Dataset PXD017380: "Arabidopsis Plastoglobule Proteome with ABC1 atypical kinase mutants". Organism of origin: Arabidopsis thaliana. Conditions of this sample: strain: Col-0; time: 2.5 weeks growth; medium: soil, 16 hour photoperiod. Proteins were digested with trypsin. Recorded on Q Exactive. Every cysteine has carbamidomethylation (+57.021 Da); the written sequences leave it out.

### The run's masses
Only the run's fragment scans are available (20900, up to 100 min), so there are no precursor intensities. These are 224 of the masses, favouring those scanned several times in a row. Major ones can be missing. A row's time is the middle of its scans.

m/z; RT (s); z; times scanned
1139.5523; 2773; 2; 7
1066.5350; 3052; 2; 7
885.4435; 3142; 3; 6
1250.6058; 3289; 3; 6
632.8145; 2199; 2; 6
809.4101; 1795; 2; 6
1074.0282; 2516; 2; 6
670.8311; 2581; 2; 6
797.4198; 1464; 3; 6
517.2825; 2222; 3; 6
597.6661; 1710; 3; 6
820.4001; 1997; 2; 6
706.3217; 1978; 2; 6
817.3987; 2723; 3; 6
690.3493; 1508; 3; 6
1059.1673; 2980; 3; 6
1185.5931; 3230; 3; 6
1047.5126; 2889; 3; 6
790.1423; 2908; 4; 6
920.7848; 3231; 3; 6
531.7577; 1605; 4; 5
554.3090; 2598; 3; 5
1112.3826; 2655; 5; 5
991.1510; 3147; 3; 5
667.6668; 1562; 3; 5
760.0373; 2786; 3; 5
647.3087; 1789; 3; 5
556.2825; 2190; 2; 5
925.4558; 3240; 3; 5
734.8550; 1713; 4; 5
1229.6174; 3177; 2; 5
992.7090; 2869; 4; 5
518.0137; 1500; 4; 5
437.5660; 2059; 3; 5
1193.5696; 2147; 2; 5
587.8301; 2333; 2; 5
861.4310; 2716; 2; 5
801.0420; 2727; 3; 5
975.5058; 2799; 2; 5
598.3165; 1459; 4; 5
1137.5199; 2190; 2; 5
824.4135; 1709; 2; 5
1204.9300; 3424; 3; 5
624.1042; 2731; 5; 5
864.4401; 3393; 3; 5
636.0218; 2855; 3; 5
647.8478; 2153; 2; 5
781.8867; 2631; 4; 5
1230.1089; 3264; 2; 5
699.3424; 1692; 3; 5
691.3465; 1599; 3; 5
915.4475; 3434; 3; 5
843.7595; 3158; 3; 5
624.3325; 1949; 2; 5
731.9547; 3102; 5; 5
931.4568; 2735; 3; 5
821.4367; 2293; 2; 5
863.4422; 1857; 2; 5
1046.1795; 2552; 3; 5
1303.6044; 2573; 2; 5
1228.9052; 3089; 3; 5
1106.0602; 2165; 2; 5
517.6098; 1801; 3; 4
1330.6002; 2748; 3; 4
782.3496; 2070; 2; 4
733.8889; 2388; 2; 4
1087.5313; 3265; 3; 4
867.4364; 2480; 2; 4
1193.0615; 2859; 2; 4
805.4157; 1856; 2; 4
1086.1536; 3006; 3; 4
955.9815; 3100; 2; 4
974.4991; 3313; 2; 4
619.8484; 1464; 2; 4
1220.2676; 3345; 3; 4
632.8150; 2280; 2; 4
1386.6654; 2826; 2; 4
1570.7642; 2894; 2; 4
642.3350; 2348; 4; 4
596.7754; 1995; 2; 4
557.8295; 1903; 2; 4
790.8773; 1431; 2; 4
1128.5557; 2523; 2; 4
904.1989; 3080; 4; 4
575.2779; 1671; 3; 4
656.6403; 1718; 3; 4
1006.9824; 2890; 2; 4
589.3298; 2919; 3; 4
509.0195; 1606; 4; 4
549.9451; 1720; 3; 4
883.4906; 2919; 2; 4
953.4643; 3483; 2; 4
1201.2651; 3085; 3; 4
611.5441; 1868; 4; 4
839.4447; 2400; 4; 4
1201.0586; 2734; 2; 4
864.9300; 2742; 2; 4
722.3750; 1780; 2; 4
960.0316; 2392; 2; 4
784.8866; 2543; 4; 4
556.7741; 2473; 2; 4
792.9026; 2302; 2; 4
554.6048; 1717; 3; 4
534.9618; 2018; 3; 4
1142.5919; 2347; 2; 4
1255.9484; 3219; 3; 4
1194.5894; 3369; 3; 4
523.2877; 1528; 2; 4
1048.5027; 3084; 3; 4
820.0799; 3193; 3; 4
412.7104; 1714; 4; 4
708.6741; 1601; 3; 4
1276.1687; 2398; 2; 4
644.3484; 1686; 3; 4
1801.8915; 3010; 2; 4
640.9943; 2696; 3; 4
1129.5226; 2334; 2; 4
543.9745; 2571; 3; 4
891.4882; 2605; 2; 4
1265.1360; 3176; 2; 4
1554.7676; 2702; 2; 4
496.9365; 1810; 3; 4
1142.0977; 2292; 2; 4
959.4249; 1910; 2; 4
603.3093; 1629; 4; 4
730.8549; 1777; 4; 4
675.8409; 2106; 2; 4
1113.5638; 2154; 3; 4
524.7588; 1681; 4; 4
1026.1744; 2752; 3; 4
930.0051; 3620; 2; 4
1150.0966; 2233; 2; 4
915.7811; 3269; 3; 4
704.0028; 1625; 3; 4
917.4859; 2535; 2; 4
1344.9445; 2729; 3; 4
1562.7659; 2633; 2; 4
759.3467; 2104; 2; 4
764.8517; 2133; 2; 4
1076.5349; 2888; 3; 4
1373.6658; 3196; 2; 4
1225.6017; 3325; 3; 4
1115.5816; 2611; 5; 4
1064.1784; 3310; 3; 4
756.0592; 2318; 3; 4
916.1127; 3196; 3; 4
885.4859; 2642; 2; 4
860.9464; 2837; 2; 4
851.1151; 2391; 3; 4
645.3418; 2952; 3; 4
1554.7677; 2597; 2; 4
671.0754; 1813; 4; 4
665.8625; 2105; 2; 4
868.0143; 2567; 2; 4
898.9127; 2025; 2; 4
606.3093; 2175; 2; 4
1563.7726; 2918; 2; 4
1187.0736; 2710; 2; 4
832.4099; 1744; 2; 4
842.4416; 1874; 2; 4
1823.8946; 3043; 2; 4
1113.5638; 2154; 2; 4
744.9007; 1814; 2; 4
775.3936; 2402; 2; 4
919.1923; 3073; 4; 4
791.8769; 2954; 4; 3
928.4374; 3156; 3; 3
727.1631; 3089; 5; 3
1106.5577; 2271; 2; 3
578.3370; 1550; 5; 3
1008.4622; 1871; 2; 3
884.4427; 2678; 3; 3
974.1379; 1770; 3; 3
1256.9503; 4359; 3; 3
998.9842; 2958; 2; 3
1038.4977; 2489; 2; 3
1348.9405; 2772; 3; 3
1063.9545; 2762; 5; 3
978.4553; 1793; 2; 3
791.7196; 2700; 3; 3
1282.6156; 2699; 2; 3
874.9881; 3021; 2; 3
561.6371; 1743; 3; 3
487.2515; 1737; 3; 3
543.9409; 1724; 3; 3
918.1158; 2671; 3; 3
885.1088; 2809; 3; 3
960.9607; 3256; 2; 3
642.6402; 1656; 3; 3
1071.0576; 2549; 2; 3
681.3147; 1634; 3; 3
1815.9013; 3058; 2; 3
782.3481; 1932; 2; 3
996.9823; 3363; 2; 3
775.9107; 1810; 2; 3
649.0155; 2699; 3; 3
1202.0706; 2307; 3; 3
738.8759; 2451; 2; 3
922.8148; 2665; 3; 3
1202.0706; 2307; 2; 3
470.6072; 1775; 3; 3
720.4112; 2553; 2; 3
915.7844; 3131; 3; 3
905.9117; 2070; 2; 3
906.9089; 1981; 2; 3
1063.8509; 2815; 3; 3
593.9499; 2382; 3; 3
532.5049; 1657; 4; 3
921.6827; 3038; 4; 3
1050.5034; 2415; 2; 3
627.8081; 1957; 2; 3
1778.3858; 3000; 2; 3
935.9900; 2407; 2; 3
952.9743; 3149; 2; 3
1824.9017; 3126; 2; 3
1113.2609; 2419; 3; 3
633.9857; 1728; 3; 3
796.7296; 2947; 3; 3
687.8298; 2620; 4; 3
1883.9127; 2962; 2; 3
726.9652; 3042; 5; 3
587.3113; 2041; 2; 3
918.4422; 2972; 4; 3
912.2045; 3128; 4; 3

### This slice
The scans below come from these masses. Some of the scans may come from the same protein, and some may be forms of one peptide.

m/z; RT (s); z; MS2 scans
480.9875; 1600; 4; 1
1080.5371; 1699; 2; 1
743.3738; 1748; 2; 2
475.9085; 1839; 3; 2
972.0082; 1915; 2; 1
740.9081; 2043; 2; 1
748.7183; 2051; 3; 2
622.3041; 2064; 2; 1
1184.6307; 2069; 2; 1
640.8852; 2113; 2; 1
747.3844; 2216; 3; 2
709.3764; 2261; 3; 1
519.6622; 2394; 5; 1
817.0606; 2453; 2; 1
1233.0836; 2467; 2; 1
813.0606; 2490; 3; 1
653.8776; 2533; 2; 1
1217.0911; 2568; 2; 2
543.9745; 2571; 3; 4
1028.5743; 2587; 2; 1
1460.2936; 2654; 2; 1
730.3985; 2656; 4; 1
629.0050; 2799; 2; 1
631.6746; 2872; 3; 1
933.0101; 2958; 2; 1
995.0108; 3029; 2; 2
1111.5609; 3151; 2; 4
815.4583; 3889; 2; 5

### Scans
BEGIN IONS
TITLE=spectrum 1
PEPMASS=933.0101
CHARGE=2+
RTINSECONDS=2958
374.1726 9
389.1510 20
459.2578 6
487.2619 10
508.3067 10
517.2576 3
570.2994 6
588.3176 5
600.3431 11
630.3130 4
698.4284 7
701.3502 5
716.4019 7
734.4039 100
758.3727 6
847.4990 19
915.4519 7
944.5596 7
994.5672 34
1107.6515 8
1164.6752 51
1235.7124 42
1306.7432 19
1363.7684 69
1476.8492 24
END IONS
Candidate peptides:
  WAMLGAAGIFIPEFLTK	99%
Protein: Photosystem I chlorophyll a/b-binding protein 2, chloroplastic (LHCA2, Q9SYW8)
Fragment matches:
734.4039	y6
847.4990	y7
994.5672	y8
1107.6515	y9
1164.6752	y10
1235.7124	y11
1306.7432	y12
1363.7684	y13
1476.8492	y14
630.3130	b6
701.3502	b7
758.3727	b8
716.4019	y6-H2O
374.1726	int. PEF
487.2619	int. FIPE

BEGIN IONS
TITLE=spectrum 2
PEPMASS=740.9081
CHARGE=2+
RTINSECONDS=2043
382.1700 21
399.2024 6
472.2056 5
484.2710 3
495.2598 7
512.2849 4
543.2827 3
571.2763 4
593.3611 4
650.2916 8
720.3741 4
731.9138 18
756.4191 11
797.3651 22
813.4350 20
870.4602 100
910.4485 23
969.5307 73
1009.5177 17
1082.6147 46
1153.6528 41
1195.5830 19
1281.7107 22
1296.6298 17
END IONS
Candidate peptides:
  QAQALVGGPWVQAR	99%
Protein: Chloroplastic import inner membrane translocase subunit HP30-1 (HP30-1, Q9SCK3)
Fragment matches:
756.4191	y6
813.4350	y7
870.4602	y8
969.5307	y9
1082.6147	y10
1153.6528	y11
1281.7107	y12
399.2024	b4
512.2849	b5
382.1700	b4-NH3
495.2598	b5-NH3
Likely interfering peptide: SPTGEVIFGGETMR (2+), giving b5 472.2056, b6 571.2763, y6 650.2916, y7 797.3651, y8 910.4485, y9 1009.5177, y11 1195.5830, y12 1296.6298

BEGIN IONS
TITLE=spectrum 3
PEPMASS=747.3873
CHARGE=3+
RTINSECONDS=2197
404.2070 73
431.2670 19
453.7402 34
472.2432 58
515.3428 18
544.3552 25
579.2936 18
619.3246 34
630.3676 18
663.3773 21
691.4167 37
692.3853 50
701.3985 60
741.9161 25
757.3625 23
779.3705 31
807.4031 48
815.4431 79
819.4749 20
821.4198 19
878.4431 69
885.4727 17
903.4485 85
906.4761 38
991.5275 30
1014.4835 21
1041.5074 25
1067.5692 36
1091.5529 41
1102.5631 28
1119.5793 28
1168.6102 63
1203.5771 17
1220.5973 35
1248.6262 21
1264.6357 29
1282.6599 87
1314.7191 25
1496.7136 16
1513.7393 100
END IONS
Candidate peptides:
  WADIIKPGSVNT(fo)DPVFPNNK	25%
  WADIIKPGS(fo)VNTDPVFPNNK	15%
  none of these	60%
The doubt is over which residue is modified.
Protein: Photosystem I chlorophyll a/b-binding protein 2, chloroplastic (LHCA2, Q9SYW8), if the peptide is right
Fragment matches for the leading candidate:
472.2432	y4
619.3246	y5
815.4431	y7
1513.7393	y14
757.3625	y14++
821.4198	y15++
1067.5692	b10
1041.5074	y9-H2O
1496.7136	y14-NH3

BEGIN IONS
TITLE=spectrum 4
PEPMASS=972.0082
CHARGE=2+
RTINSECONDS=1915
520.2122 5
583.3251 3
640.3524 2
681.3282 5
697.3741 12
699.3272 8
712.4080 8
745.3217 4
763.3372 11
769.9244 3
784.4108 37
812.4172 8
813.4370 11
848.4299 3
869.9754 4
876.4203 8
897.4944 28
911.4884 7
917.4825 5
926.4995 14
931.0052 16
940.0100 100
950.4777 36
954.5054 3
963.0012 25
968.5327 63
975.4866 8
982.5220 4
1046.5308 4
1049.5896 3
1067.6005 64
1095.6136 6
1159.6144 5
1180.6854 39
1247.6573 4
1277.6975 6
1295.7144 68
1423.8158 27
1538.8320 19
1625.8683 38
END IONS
Candidate peptides:
  M(ox)GLSDKDIVALSGGHTLGR	99%
Protein: L-ascorbate peroxidase 3 (APX3, Q42564)
Fragment matches:
583.3251	y5
640.3524	y6
697.3741	y7
784.4108	y8
897.4944	y9
968.5327	y10
1067.6005	y11
1180.6854	y12
1295.7144	y13
1423.8158	y14
712.4080	y14++
1538.8320	y15
769.9244	y15++
1625.8683	y16
813.4370	y16++
869.9754	y17++
520.2122	b5
763.3372	b7
876.4203	b8
975.4866	b9
1046.5308	b10
1159.6144	b11
1049.5896	y11-H2O
1277.6975	y13-H2O
745.3217	b7-H2O
812.4172	b8-CH4SO
911.4884	b9-CH4SO
982.5220	b10-CH4SO
1095.6136	b11-CH4SO
940.0100	p-CH4SO++
963.0012	p-H2O++

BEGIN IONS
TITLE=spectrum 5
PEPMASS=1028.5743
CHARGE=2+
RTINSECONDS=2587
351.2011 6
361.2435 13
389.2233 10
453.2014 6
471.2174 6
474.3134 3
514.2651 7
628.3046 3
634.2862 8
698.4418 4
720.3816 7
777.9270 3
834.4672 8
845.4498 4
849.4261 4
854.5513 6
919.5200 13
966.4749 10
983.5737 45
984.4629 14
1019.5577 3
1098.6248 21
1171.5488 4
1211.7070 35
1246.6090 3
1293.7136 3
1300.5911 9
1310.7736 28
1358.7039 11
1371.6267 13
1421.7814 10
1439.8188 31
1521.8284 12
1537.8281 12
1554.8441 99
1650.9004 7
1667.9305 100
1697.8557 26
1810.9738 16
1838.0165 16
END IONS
Candidate peptides:
  AFGIIDEVIDERPLELVK	99%
Protein: ATP-dependent Clp protease proteolytic subunit 2, mitochondrial (CLPP2, Q9FN42)
Fragment matches:
698.4418	y6
854.5513	y7
1098.6248	y9
1211.7070	y10
1310.7736	y11
1439.8188	y12
1554.8441	y13
777.9270	y13++
1667.9305	y14
834.4672	y14++
1838.0165	y16
919.5200	y16++
389.2233	b4
845.4498	b8
1358.7039	b12
1810.9738	b16
1537.8281	y13-NH3
1650.9004	y14-NH3
1019.5577	p-H2O++
514.2651	int. IDER

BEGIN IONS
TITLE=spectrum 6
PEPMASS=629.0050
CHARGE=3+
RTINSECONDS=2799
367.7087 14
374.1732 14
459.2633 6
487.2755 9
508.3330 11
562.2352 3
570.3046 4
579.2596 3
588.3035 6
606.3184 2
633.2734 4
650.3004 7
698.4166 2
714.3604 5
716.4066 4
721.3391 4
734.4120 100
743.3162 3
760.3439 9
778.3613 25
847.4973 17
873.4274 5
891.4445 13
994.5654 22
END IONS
Candidate peptides:
  W(kyn)AM(ox)LGAAGIFIPEFLTK	35%
  none of these	65%
Protein: Photosystem I chlorophyll a/b-binding protein 2, chloroplastic (LHCA2, Q9SYW8), if the peptide is right
Fragment matches:
734.4120	y6
367.7087	y6++
847.4973	y7
994.5654	y8
579.2596	b5
650.3004	b6
721.3391	b7
778.3613	b8
891.4445	b9
716.4066	y6-H2O
714.3604	b8-CH4SO
760.3439	b8-H2O
873.4274	b9-H2O
374.1732	int. PEF
588.3035	int. PEFLT

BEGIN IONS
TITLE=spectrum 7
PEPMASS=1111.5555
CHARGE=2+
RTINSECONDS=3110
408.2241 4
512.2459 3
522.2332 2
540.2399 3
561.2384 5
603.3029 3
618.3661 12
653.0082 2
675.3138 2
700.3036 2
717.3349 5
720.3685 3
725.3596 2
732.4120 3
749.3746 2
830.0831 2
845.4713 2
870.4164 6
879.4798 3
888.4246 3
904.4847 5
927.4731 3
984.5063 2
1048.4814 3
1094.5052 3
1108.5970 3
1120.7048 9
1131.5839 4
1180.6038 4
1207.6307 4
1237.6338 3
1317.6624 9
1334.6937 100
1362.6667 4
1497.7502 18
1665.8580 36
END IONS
Candidate peptides:
  GLAGSGNPAYPGGPFFNPLGFGK	90%
Protein: Photosystem I chlorophyll a/b-binding protein 3-1, chloroplastic (LHCA3, Q9SY97)
Fragment matches:
408.2241	y4
618.3661	y6
732.4120	y7
879.4798	y8
1180.6038	y11
1237.6338	y12
1334.6937	y13
1497.7502	y14
749.3746	y14++
1665.8580	y16
725.3596	b9
888.4246	b10
1317.6624	y13-NH3
540.2399	b7-NH3
870.4164	b10-H2O

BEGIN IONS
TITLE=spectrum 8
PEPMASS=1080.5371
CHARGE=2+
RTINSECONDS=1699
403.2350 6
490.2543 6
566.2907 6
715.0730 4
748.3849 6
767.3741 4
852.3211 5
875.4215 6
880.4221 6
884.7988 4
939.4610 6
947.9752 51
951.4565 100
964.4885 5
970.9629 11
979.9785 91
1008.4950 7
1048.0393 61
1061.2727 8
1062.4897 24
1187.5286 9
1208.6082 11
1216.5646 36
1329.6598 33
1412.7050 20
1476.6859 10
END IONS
Candidate peptides:
  SLPNATVM(ox)IHQPSGGYSGQAK selected as M+1	90%
Protein: ATP-dependent Clp protease proteolytic subunit 2, mitochondrial (CLPP2, Q9FN42)
Fragment matches:
403.2350	y4
490.2543	y5
767.3741	y8
951.4565	y10
1216.5646	y12
1329.6598	y13
1476.6859	y14
979.9785	y19++
1208.6082	b11
1062.4897	y11-NH3
1412.7050	y14-CH4SO
947.9752	y19-CH4SO++
970.9629	y19-H2O++
566.2907	b6-H2O
1048.0393	p-CH4SO++

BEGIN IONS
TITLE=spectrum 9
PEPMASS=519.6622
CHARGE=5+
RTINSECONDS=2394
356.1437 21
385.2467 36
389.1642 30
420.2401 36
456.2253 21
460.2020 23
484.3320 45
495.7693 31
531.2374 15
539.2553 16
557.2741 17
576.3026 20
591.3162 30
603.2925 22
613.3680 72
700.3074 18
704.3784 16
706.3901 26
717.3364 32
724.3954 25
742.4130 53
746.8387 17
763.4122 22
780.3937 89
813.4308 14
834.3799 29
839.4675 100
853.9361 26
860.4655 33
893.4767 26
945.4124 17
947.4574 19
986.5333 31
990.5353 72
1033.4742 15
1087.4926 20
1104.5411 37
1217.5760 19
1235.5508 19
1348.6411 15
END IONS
Candidate peptides:
  GLAGSGNPAYPGGPFFNPLGFGKDEK	60%
  none of these	40%
Protein: Photosystem I chlorophyll a/b-binding protein 3-1, chloroplastic (LHCA3, Q9SY97), if the peptide is right
Fragment matches:
576.3026	y5
780.3937	y7
893.4767	y8
990.5353	y9
495.7693	y9++
853.9361	y16++
557.2741	b7
539.2553	b7-H2O
456.2253	int. PGGPF
603.2925	int. PFFNP

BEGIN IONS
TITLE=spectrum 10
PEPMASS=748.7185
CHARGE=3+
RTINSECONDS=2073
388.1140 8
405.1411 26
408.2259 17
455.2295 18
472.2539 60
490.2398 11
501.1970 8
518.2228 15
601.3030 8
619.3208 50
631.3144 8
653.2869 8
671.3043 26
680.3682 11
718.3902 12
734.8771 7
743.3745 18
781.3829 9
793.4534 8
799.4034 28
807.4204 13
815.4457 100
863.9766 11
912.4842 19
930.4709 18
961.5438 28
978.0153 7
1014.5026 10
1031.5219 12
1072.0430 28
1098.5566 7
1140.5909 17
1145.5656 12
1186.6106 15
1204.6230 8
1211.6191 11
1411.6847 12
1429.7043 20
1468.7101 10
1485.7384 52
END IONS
Candidate peptides:
  W(diox)ADIIKPGSVNTDPVFPNNK	85%
  none of these	15%
Protein: Photosystem I chlorophyll a/b-binding protein 2, chloroplastic (LHCA2, Q9SYW8)
Fragment matches:
472.2539	y4
619.3208	y5
718.3902	y6
815.4457	y7
408.2259	y7++
930.4709	y8
1031.5219	y9
1145.5656	y10
1485.7384	y14
743.3745	y14++
807.4204	y15++
978.0153	y18++
405.1411	b3
518.2228	b4
631.3144	b5
1429.7043	b13
455.2295	y4-NH3
1014.5026	y9-NH3
1468.7101	y14-NH3
1411.6847	b13-H2O

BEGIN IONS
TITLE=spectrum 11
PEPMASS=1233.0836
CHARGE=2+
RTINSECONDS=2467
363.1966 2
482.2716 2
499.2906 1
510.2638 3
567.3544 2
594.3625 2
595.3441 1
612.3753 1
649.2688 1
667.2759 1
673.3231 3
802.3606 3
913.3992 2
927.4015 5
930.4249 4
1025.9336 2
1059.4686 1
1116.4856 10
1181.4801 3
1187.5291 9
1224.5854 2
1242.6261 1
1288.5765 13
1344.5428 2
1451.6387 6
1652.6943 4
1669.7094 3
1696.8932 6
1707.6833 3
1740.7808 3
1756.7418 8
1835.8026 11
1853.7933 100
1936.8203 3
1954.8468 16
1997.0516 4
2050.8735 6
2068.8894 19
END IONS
Candidate peptides:
  IGILNTPSW(diox)YTAGEQEYFTDK	90%
Protein: Photosystem I chlorophyll a/b-binding protein 2, chloroplastic (LHCA2, Q9SYW8)
Fragment matches:
510.2638	y4
673.3231	y5
802.3606	y6
930.4249	y7
1059.4686	y8
1116.4856	y9
1187.5291	y10
1288.5765	y11
1451.6387	y12
1669.7094	y13
1756.7418	y14
1853.7933	y15
927.4015	y15++
1954.8468	y16
2068.8894	y17
612.3753	b6
913.3992	y7-NH3
1652.6943	y13-NH3
1936.8203	y16-H2O
2050.8735	y17-H2O
1025.9336	y17-H2O++
594.3625	b6-H2O
595.3441	b6-NH3
667.2759	int. PSW(diox)YT

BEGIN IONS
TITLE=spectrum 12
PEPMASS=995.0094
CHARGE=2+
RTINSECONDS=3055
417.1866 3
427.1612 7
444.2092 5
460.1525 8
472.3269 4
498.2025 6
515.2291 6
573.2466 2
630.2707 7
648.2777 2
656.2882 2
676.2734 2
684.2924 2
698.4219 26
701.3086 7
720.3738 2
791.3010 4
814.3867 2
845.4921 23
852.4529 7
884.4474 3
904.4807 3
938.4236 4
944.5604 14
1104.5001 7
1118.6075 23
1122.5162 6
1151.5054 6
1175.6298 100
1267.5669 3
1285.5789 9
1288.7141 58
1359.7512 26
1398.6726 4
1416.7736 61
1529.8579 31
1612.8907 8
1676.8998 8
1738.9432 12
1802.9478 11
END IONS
Candidate peptides: unidentified

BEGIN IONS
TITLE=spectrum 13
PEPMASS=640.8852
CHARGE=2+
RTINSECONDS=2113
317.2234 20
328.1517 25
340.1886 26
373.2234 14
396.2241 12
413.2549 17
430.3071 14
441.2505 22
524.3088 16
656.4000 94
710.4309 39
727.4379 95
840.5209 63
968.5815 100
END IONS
Candidate peptides:
  LGAAGAIAPEILGK	90%
Protein: Photosystem I chlorophyll a/b-binding protein 3-1, chloroplastic (LHCA3, Q9SY97)
Fragment matches:
317.2234	y3
430.3071	y4
656.4000	y6
727.4379	y7
840.5209	y8
968.5815	y10
441.2505	b6
413.2549	a6
340.1886	int. PEI

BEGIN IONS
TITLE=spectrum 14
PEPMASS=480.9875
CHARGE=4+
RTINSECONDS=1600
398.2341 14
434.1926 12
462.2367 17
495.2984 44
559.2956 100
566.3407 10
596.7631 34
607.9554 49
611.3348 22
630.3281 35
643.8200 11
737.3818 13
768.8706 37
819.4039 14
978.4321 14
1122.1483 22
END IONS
Candidate peptides:
  VGEVSYKFDEHAPPM(ox)AK	90%
Protein: REF/SRPP-like protein At1g67360 (At1g67360, Q9FYF7)
Fragment matches:
462.2367	y4
559.2956	y5
630.3281	y6
643.8200	y11++
768.8706	y13++
607.9554	y16+++
495.2984	y5-CH4SO

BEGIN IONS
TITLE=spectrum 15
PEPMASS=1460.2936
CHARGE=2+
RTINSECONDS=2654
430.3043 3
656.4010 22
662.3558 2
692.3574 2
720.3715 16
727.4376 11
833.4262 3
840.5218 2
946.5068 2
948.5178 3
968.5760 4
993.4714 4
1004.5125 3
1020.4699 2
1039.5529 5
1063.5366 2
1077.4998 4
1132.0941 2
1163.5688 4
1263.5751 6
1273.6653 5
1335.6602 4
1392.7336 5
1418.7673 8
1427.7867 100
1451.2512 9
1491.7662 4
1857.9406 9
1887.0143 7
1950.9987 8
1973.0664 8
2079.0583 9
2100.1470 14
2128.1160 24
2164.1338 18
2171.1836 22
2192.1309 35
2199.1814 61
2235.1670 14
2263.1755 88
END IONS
Candidate peptides:
  WLAYGEIINGRFAM(ox)LGAAGAIAPEILGK selected as M+1	90%
Protein: Photosystem I chlorophyll a/b-binding protein 3-1, chloroplastic (LHCA3, Q9SY97)
Fragment matches:
430.3043	y4
656.4010	y6
727.4376	y7
840.5218	y8
968.5760	y10
1427.7867	y15
1973.0664	y20
833.4262	b7
946.5068	b8
1273.6653	b11
1491.7662	b13
1950.9987	b18
1004.5125	b19++
2079.0583	b20
2192.1309	b21
2263.1755	b22
1132.0941	b22++
2199.1814	b22-CH4SO
2164.1338	a21

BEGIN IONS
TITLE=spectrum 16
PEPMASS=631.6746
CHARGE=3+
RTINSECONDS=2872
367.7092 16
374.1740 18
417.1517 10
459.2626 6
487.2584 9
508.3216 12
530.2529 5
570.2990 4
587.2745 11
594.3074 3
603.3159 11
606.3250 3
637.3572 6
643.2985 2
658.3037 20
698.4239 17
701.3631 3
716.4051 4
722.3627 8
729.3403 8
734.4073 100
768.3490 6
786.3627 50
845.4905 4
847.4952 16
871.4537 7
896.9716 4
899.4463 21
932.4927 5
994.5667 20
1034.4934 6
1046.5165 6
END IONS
Against scan 1, this peptide measures about 28.00 Da heavier. The peaks in common include scan 1's y6, y7 and y8. Moved by the same mass: that scan's b6 to 658.3037, b7 to 729.3403, b8 to 786.3627.
Candidate peptides:
  (fo)-WAMLGAAGIFIPEFLTK	90%
Protein: Photosystem I chlorophyll a/b-binding protein 2, chloroplastic (LHCA2, Q9SYW8)
Fragment matches:
637.3572	y5
734.4073	y6
367.7092	y6++
847.4952	y7
994.5667	y8
658.3037	b6
729.3403	b7
786.3627	b8
899.4463	b9
1046.5165	b10
716.4051	y6-H2O
768.3490	b8-H2O
871.4537	a9
374.1740	int. PEF
487.2584	int. FIPE

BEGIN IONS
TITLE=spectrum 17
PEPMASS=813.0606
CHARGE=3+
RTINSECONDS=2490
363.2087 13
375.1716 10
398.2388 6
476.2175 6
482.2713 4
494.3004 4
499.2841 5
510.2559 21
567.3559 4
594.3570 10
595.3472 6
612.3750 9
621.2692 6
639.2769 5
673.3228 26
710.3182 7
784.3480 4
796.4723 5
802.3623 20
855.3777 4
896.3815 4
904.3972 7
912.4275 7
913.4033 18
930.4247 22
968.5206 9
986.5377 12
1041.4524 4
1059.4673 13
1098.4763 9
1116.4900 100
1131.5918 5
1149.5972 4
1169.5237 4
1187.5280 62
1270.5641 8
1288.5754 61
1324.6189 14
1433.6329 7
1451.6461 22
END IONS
Relative to scan 11, the neutral mass is about 27.99 Da lighter. Shared peaks include that scan's y5, y6, y7, y8, y9, y10, y11 and y12. Shifted by that mass, divided by the ion's charge: scan 11's y15++ to 913.4033.
Candidate peptides:
  IGILNTPSW(kyn)YTAGEQEYFTDK	90%
Protein: Photosystem I chlorophyll a/b-binding protein 2, chloroplastic (LHCA2, Q9SYW8)
Fragment matches:
510.2559	y4
673.3228	y5
802.3623	y6
930.4247	y7
1059.4673	y8
1116.4900	y9
1187.5280	y10
1288.5754	y11
1451.6461	y12
913.4033	y15++
612.3750	b6
986.5377	b9
1149.5972	b10
784.3480	y6-H2O
1041.4524	y8-H2O
1098.4763	y9-H2O
1169.5237	y10-H2O
1270.5641	y11-H2O
1433.6329	y12-H2O
904.3972	y15-H2O++
494.3004	b5-NH3
595.3472	b6-NH3
968.5206	b9-H2O
1131.5918	b10-H2O
398.2388	int. GILN
476.2175	int. TPSW(kyn)
639.2769	int. PSW(kyn)YT
710.3182	int. PSW(kyn)YTA

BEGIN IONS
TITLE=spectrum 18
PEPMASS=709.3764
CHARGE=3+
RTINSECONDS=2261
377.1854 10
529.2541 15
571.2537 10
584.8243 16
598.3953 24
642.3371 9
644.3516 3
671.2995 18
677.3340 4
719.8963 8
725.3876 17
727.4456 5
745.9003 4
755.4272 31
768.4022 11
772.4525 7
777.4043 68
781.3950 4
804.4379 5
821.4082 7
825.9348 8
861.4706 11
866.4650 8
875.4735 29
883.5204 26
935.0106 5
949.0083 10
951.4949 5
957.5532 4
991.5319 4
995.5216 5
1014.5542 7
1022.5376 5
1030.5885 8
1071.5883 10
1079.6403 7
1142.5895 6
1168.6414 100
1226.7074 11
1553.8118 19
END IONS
Candidate peptides:
  RWADIIKPGSVNTDPVFPN	99%
Protein: Photosystem I chlorophyll a/b-binding protein 2, chloroplastic (LHCA2, Q9SYW8)
Fragment matches:
377.1854	y3
529.2541	b4
642.3371	b5
755.4272	b6
883.5204	b7
719.8963	b13++
1553.8118	b14
777.4043	b14++
825.9348	b15++
875.4735	b16++
949.0083	b17++
671.2995	y6-NH3
768.4022	b14-H2O++
866.4650	b16-H2O++

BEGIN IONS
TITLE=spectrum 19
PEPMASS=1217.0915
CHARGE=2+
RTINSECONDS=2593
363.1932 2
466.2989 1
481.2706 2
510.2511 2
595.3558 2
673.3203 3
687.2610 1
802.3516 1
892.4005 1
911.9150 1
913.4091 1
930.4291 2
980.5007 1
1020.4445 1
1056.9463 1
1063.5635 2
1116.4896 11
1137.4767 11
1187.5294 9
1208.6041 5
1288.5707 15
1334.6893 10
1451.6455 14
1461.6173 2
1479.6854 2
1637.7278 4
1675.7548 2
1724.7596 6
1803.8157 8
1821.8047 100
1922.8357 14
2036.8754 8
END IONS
Against scan 17, this peptide measures about 3.99 Da lighter. Shared peaks include scan 17's y4, y5, y6, y7, y9, y10, y11 and y12.
Candidate peptides:
  IGILNTPSWYTAGEQEYFTDK	99%
Protein: Photosystem I chlorophyll a/b-binding protein 2, chloroplastic (LHCA2, Q9SYW8)
Fragment matches:
363.1932	y3
510.2511	y4
673.3203	y5
802.3516	y6
930.4291	y7
1116.4896	y9
1187.5294	y10
1288.5707	y11
1451.6455	y12
1637.7278	y13
1724.7596	y14
1821.8047	y15
1922.8357	y16
2036.8754	y17
913.4091	y7-NH3
1803.8157	y15-H2O
595.3558	b6-NH3

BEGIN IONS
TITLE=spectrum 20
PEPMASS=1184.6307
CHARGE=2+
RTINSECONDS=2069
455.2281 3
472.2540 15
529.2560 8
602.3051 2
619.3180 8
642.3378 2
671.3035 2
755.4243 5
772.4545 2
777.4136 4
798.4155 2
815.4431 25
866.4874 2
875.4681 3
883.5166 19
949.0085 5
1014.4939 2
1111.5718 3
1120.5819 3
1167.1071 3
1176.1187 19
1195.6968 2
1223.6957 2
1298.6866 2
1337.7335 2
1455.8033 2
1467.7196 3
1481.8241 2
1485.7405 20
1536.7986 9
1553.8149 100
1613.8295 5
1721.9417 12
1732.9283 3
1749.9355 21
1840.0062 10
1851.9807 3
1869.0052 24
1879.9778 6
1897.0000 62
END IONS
Compared with scan 18, the neutral mass is about 242.14 Da heavier. The peaks in common include scan 18's b4, b5, b6, b7, b14, b14++, b16++ and b17++. Shifted by that mass: scan 18's y3 to 619.3180 (y5 here).
Candidate peptides:
  RWADIIKPGSVNTDPVFPNNK	99%
Protein: Photosystem I chlorophyll a/b-binding protein 2, chloroplastic (LHCA2, Q9SYW8)
Fragment matches:
472.2540	y4
619.3180	y5
815.4431	y7
1485.7405	y14
1613.8295	y15
1840.0062	y17
529.2560	b4
642.3378	b5
755.4243	b6
883.5166	b7
1223.6957	b11
1337.7335	b12
1553.8149	b14
777.4136	b14++
1749.9355	b16
875.4681	b16++
1897.0000	b17
949.0085	b17++
1111.5718	b20++
455.2281	y4-NH3
602.3051	y5-NH3
798.4155	y7-NH3
1014.4939	y9-NH3
1467.7196	y14-H2O
866.4874	b7-NH3
1536.7986	b14-NH3
1732.9283	b16-NH3
1879.9778	b17-NH3
1195.6968	a11
1721.9417	a16
1869.0052	a17
1176.1187	p-NH3++

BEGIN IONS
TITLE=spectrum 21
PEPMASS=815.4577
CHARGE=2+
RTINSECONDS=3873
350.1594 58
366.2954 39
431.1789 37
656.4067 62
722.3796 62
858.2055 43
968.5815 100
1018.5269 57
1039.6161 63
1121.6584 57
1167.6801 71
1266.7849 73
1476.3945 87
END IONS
Candidate peptides:
  FAMLGAAGAIAPEILGK	90%
Protein: Photosystem I chlorophyll a/b-binding protein 3-1, chloroplastic (LHCA3, Q9SY97)
Fragment matches:
656.4067	y6
968.5815	y10
1039.6161	y11
1167.6801	y13
350.1594	b3

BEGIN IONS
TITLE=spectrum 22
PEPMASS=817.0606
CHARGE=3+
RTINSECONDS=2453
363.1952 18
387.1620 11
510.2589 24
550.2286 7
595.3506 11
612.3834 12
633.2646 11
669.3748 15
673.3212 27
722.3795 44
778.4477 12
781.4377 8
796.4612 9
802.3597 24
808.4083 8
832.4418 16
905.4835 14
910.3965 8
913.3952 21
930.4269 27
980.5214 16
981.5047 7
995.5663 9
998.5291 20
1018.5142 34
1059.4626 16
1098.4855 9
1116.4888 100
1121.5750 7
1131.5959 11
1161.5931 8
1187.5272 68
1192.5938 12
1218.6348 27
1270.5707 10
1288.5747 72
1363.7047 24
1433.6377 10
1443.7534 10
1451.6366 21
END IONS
Relative to scan 19, the neutral mass is about 15.99 Da heavier. The peaks in common include that scan's y4, y5, y6, y7, y9, y10, y11 and y12.
Candidate peptides:
  IGILNTPSW(ox)YTAGEQEYFTDK	75%
  none of these	25%
Protein: Photosystem I chlorophyll a/b-binding protein 2, chloroplastic (LHCA2, Q9SYW8), if the peptide is right
Fragment matches:
510.2589	y4
673.3212	y5
802.3597	y6
930.4269	y7
1059.4626	y8
1116.4888	y9
1187.5272	y10
1288.5747	y11
1451.6366	y12
612.3834	b6
796.4612	b8
998.5291	b9
1161.5931	b10
913.3952	y7-NH3
1098.4855	y9-H2O
550.2286	y9-NH3++
1270.5707	y11-H2O
1433.6377	y12-H2O
910.3965	y15-H2O++
595.3506	b6-NH3
778.4477	b8-H2O
980.5214	b9-H2O
981.5047	b9-NH3

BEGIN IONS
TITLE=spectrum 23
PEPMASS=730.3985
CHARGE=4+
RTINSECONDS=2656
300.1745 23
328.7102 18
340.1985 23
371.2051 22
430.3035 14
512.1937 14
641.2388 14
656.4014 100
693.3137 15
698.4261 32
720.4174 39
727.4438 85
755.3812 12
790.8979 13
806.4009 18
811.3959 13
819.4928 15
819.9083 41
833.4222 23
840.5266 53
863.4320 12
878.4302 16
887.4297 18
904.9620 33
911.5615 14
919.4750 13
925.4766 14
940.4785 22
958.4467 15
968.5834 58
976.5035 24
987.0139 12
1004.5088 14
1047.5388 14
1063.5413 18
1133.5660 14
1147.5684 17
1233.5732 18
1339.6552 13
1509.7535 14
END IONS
Compared with scan 13, the neutral mass is about 1637.81 Da heavier. The peaks in common include that scan's y4, y6, y7, y8 and y10.
Candidate peptides:
  WLAYGEIINGRFAM(ox)LGAAGAIAPEILGK	90%
Protein: Photosystem I chlorophyll a/b-binding protein 3-1, chloroplastic (LHCA3, Q9SY97)
Fragment matches:
430.3035	y4
656.4014	y6
727.4438	y7
840.5266	y8
911.5615	y9
968.5834	y10
300.1745	b2
371.2051	b3
833.4222	b7
819.9083	b14++
904.9620	b16++
940.4785	b17++
1004.5088	b19++
811.3959	b14-NH3++

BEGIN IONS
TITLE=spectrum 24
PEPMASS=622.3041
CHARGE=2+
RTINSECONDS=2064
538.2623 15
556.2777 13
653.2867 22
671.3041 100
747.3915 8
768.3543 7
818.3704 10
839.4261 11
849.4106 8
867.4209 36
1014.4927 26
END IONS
Candidate peptides:
  PGSVNTDPVFPN	90%
Protein: Photosystem I chlorophyll a/b-binding protein 2, chloroplastic (LHCA2, Q9SYW8)
Fragment matches:
556.2777	b6
671.3041	b7
768.3543	b8
867.4209	b9
1014.4927	b10
538.2623	b6-H2O
653.2867	b7-H2O
849.4106	b9-H2O
839.4261	a9

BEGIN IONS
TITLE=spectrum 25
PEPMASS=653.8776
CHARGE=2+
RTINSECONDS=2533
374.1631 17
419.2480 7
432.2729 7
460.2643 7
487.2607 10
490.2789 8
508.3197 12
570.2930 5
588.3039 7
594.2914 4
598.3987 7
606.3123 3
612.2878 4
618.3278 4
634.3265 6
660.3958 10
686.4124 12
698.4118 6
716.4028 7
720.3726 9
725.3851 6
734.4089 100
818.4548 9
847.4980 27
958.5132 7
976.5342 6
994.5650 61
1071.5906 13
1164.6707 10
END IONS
Compared with scan 1, the neutral mass is about 558.26 Da lighter. Recurring here: that scan's y6, y7, y8 and y10.
Candidate peptides:
  AAGIFIPEFLTK	90%
Protein: Photosystem I chlorophyll a/b-binding protein 2, chloroplastic (LHCA2, Q9SYW8)
Fragment matches:
508.3197	y4
734.4089	y6
847.4980	y7
994.5650	y8
1164.6707	y10
460.2643	b5
716.4028	y6-H2O
487.2607	int. FIPE
588.3039	int. PEFLT

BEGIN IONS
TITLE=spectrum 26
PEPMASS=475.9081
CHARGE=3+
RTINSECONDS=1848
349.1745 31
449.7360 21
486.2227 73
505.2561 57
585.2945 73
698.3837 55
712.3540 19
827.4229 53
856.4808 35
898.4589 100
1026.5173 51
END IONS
Candidate peptides:
  WNVQAEIVHCR(me)	90%
Protein: Photosystem I chlorophyll a/b-binding protein 2, chloroplastic (LHCA2, Q9SYW8)
Fragment matches:
486.2227	y3
585.2945	y4
698.3837	y5
827.4229	y6
898.4589	y7
449.7360	y7++
1026.5173	y8

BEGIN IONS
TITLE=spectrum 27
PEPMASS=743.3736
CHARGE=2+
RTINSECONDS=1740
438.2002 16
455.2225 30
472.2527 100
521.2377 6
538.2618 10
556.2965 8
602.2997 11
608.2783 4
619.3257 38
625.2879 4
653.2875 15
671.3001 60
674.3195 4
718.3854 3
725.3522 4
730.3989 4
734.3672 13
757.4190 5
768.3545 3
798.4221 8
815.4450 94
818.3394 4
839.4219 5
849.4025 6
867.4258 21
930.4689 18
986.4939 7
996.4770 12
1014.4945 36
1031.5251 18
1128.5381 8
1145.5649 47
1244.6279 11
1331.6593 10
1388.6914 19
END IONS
Compared with scan 24, this peptide measures about 242.14 Da heavier. The peaks in common include scan 24's b7, b8, b9 and b10.
Candidate peptides:
  PGSVNTDPVFPNNK	99%
Protein: Photosystem I chlorophyll a/b-binding protein 2, chloroplastic (LHCA2, Q9SYW8)
Fragment matches:
472.2527	y4
619.3257	y5
718.3854	y6
815.4450	y7
930.4689	y8
1031.5251	y9
1145.5649	y10
1244.6279	y11
1331.6593	y12
1388.6914	y13
455.2225	b5
671.3001	b7
768.3545	b8
867.4258	b9
1014.4945	b10
602.2997	y5-NH3
798.4221	y7-NH3
1128.5381	y10-NH3
438.2002	b5-NH3
538.2618	b6-H2O
653.2875	b7-H2O
849.4025	b9-H2O
996.4770	b10-H2O
986.4939	a10
734.3672	p-H2O++

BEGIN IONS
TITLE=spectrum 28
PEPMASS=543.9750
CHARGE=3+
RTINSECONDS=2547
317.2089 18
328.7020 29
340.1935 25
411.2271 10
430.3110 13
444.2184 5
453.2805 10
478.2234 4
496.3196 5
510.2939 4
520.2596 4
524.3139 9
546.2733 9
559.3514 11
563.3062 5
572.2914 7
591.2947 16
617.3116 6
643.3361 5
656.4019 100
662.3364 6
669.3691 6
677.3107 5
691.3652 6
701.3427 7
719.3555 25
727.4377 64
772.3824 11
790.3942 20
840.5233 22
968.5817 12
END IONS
Relative to scan 13, the neutral mass is about 349.15 Da heavier. The peaks in common include scan 13's y4, y6, y7, y8 and y10. Shifted by that mass: scan 13's b6 to 790.3942 (b9 here).
Candidate peptides:
  FAMLGAAGAIAPEILGK	99%
Protein: Photosystem I chlorophyll a/b-binding protein 3-1, chloroplastic (LHCA3, Q9SY97)
Fragment matches:
430.3110	y4
559.3514	y5
656.4019	y6
328.7020	y6++
727.4377	y7
840.5233	y8
968.5817	y10
520.2596	b5
591.2947	b6
662.3364	b7
719.3555	b8
790.3942	b9
701.3427	b8-H2O
772.3824	b9-H2O
563.3062	a6
691.3652	a8
411.2271	int. IAPE
510.2939	int. PEILG

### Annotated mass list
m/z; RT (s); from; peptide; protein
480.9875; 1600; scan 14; VGEVSYKFDEHAPPM(ox)AK; At1g67360
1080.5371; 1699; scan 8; SLPNATVM(ox)IHQPSGGYSGQAK selected as M+1; CLPP2
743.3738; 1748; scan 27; PGSVNTDPVFPNNK; LHCA2
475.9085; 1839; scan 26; WNVQAEIVHCR(me); LHCA2
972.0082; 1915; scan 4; M(ox)GLSDKDIVALSGGHTLGR; APX3
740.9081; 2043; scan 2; QAQALVGGPWVQAR; HP30-1
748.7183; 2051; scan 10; W(diox)ADIIKPGSVNTDPVFPNNK; LHCA2
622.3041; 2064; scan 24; PGSVNTDPVFPN; LHCA2
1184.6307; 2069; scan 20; RWADIIKPGSVNTDPVFPNNK; LHCA2
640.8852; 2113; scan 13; LGAAGAIAPEILGK; LHCA3
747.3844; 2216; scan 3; WADIIKPGSVNT(fo)DPVFPNNK (only a guess); LHCA2, if the peptide is right
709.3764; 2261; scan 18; RWADIIKPGSVNTDPVFPN; LHCA2
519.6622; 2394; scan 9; GLAGSGNPAYPGGPFFNPLGFGKDEK (uncertain); LHCA3, if the peptide is right
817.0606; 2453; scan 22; IGILNTPSW(ox)YTAGEQEYFTDK (uncertain); LHCA2, if the peptide is right
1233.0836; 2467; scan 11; IGILNTPSW(diox)YTAGEQEYFTDK; LHCA2
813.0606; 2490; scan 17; IGILNTPSW(kyn)YTAGEQEYFTDK; LHCA2
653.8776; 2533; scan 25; AAGIFIPEFLTK; LHCA2
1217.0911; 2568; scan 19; IGILNTPSWYTAGEQEYFTDK; LHCA2
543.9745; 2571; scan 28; FAMLGAAGAIAPEILGK; LHCA3
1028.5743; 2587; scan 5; AFGIIDEVIDERPLELVK; CLPP2
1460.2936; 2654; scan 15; WLAYGEIINGRFAM(ox)LGAAGAIAPEILGK selected as M+1; LHCA3
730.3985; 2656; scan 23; WLAYGEIINGRFAM(ox)LGAAGAIAPEILGK; LHCA3
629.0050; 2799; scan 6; W(kyn)AM(ox)LGAAGIFIPEFLTK (only a guess); LHCA2, if the peptide is right
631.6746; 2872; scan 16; (fo)-WAMLGAAGIFIPEFLTK; LHCA2
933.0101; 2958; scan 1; WAMLGAAGIFIPEFLTK; LHCA2
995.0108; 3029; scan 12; unknown; -
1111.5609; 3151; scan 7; GLAGSGNPAYPGGPFFNPLGFGK; LHCA3
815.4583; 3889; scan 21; FAMLGAAGAIAPEILGK; LHCA3

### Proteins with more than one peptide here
- Scans 1, 10, 11, 16, 17, 18, 19, 20, 24, 25, 26 and 27: 9 peptides of Photosystem I chlorophyll a/b-binding protein 2, chloroplastic (LHCA2, Q9SYW8). These scans cover residues 89-137 and 155-175 of its 257 residues. Scans 3, 6 and 22 may belong here too.
- Scans 5 and 8: 2 peptides of ATP-dependent Clp protease proteolytic subunit 2, mitochondrial (CLPP2, Q9FN42). These scans cover residues 143-163 and 211-228 of its 241 residues.
- Scans 7, 13, 15, 21, 23 and 28: 4 peptides of Photosystem I chlorophyll a/b-binding protein 3-1, chloroplastic (LHCA3, Q9SY97). These scans cover residues 95-122 and 191-213 of its 273 residues. Scan 9 may belong here too.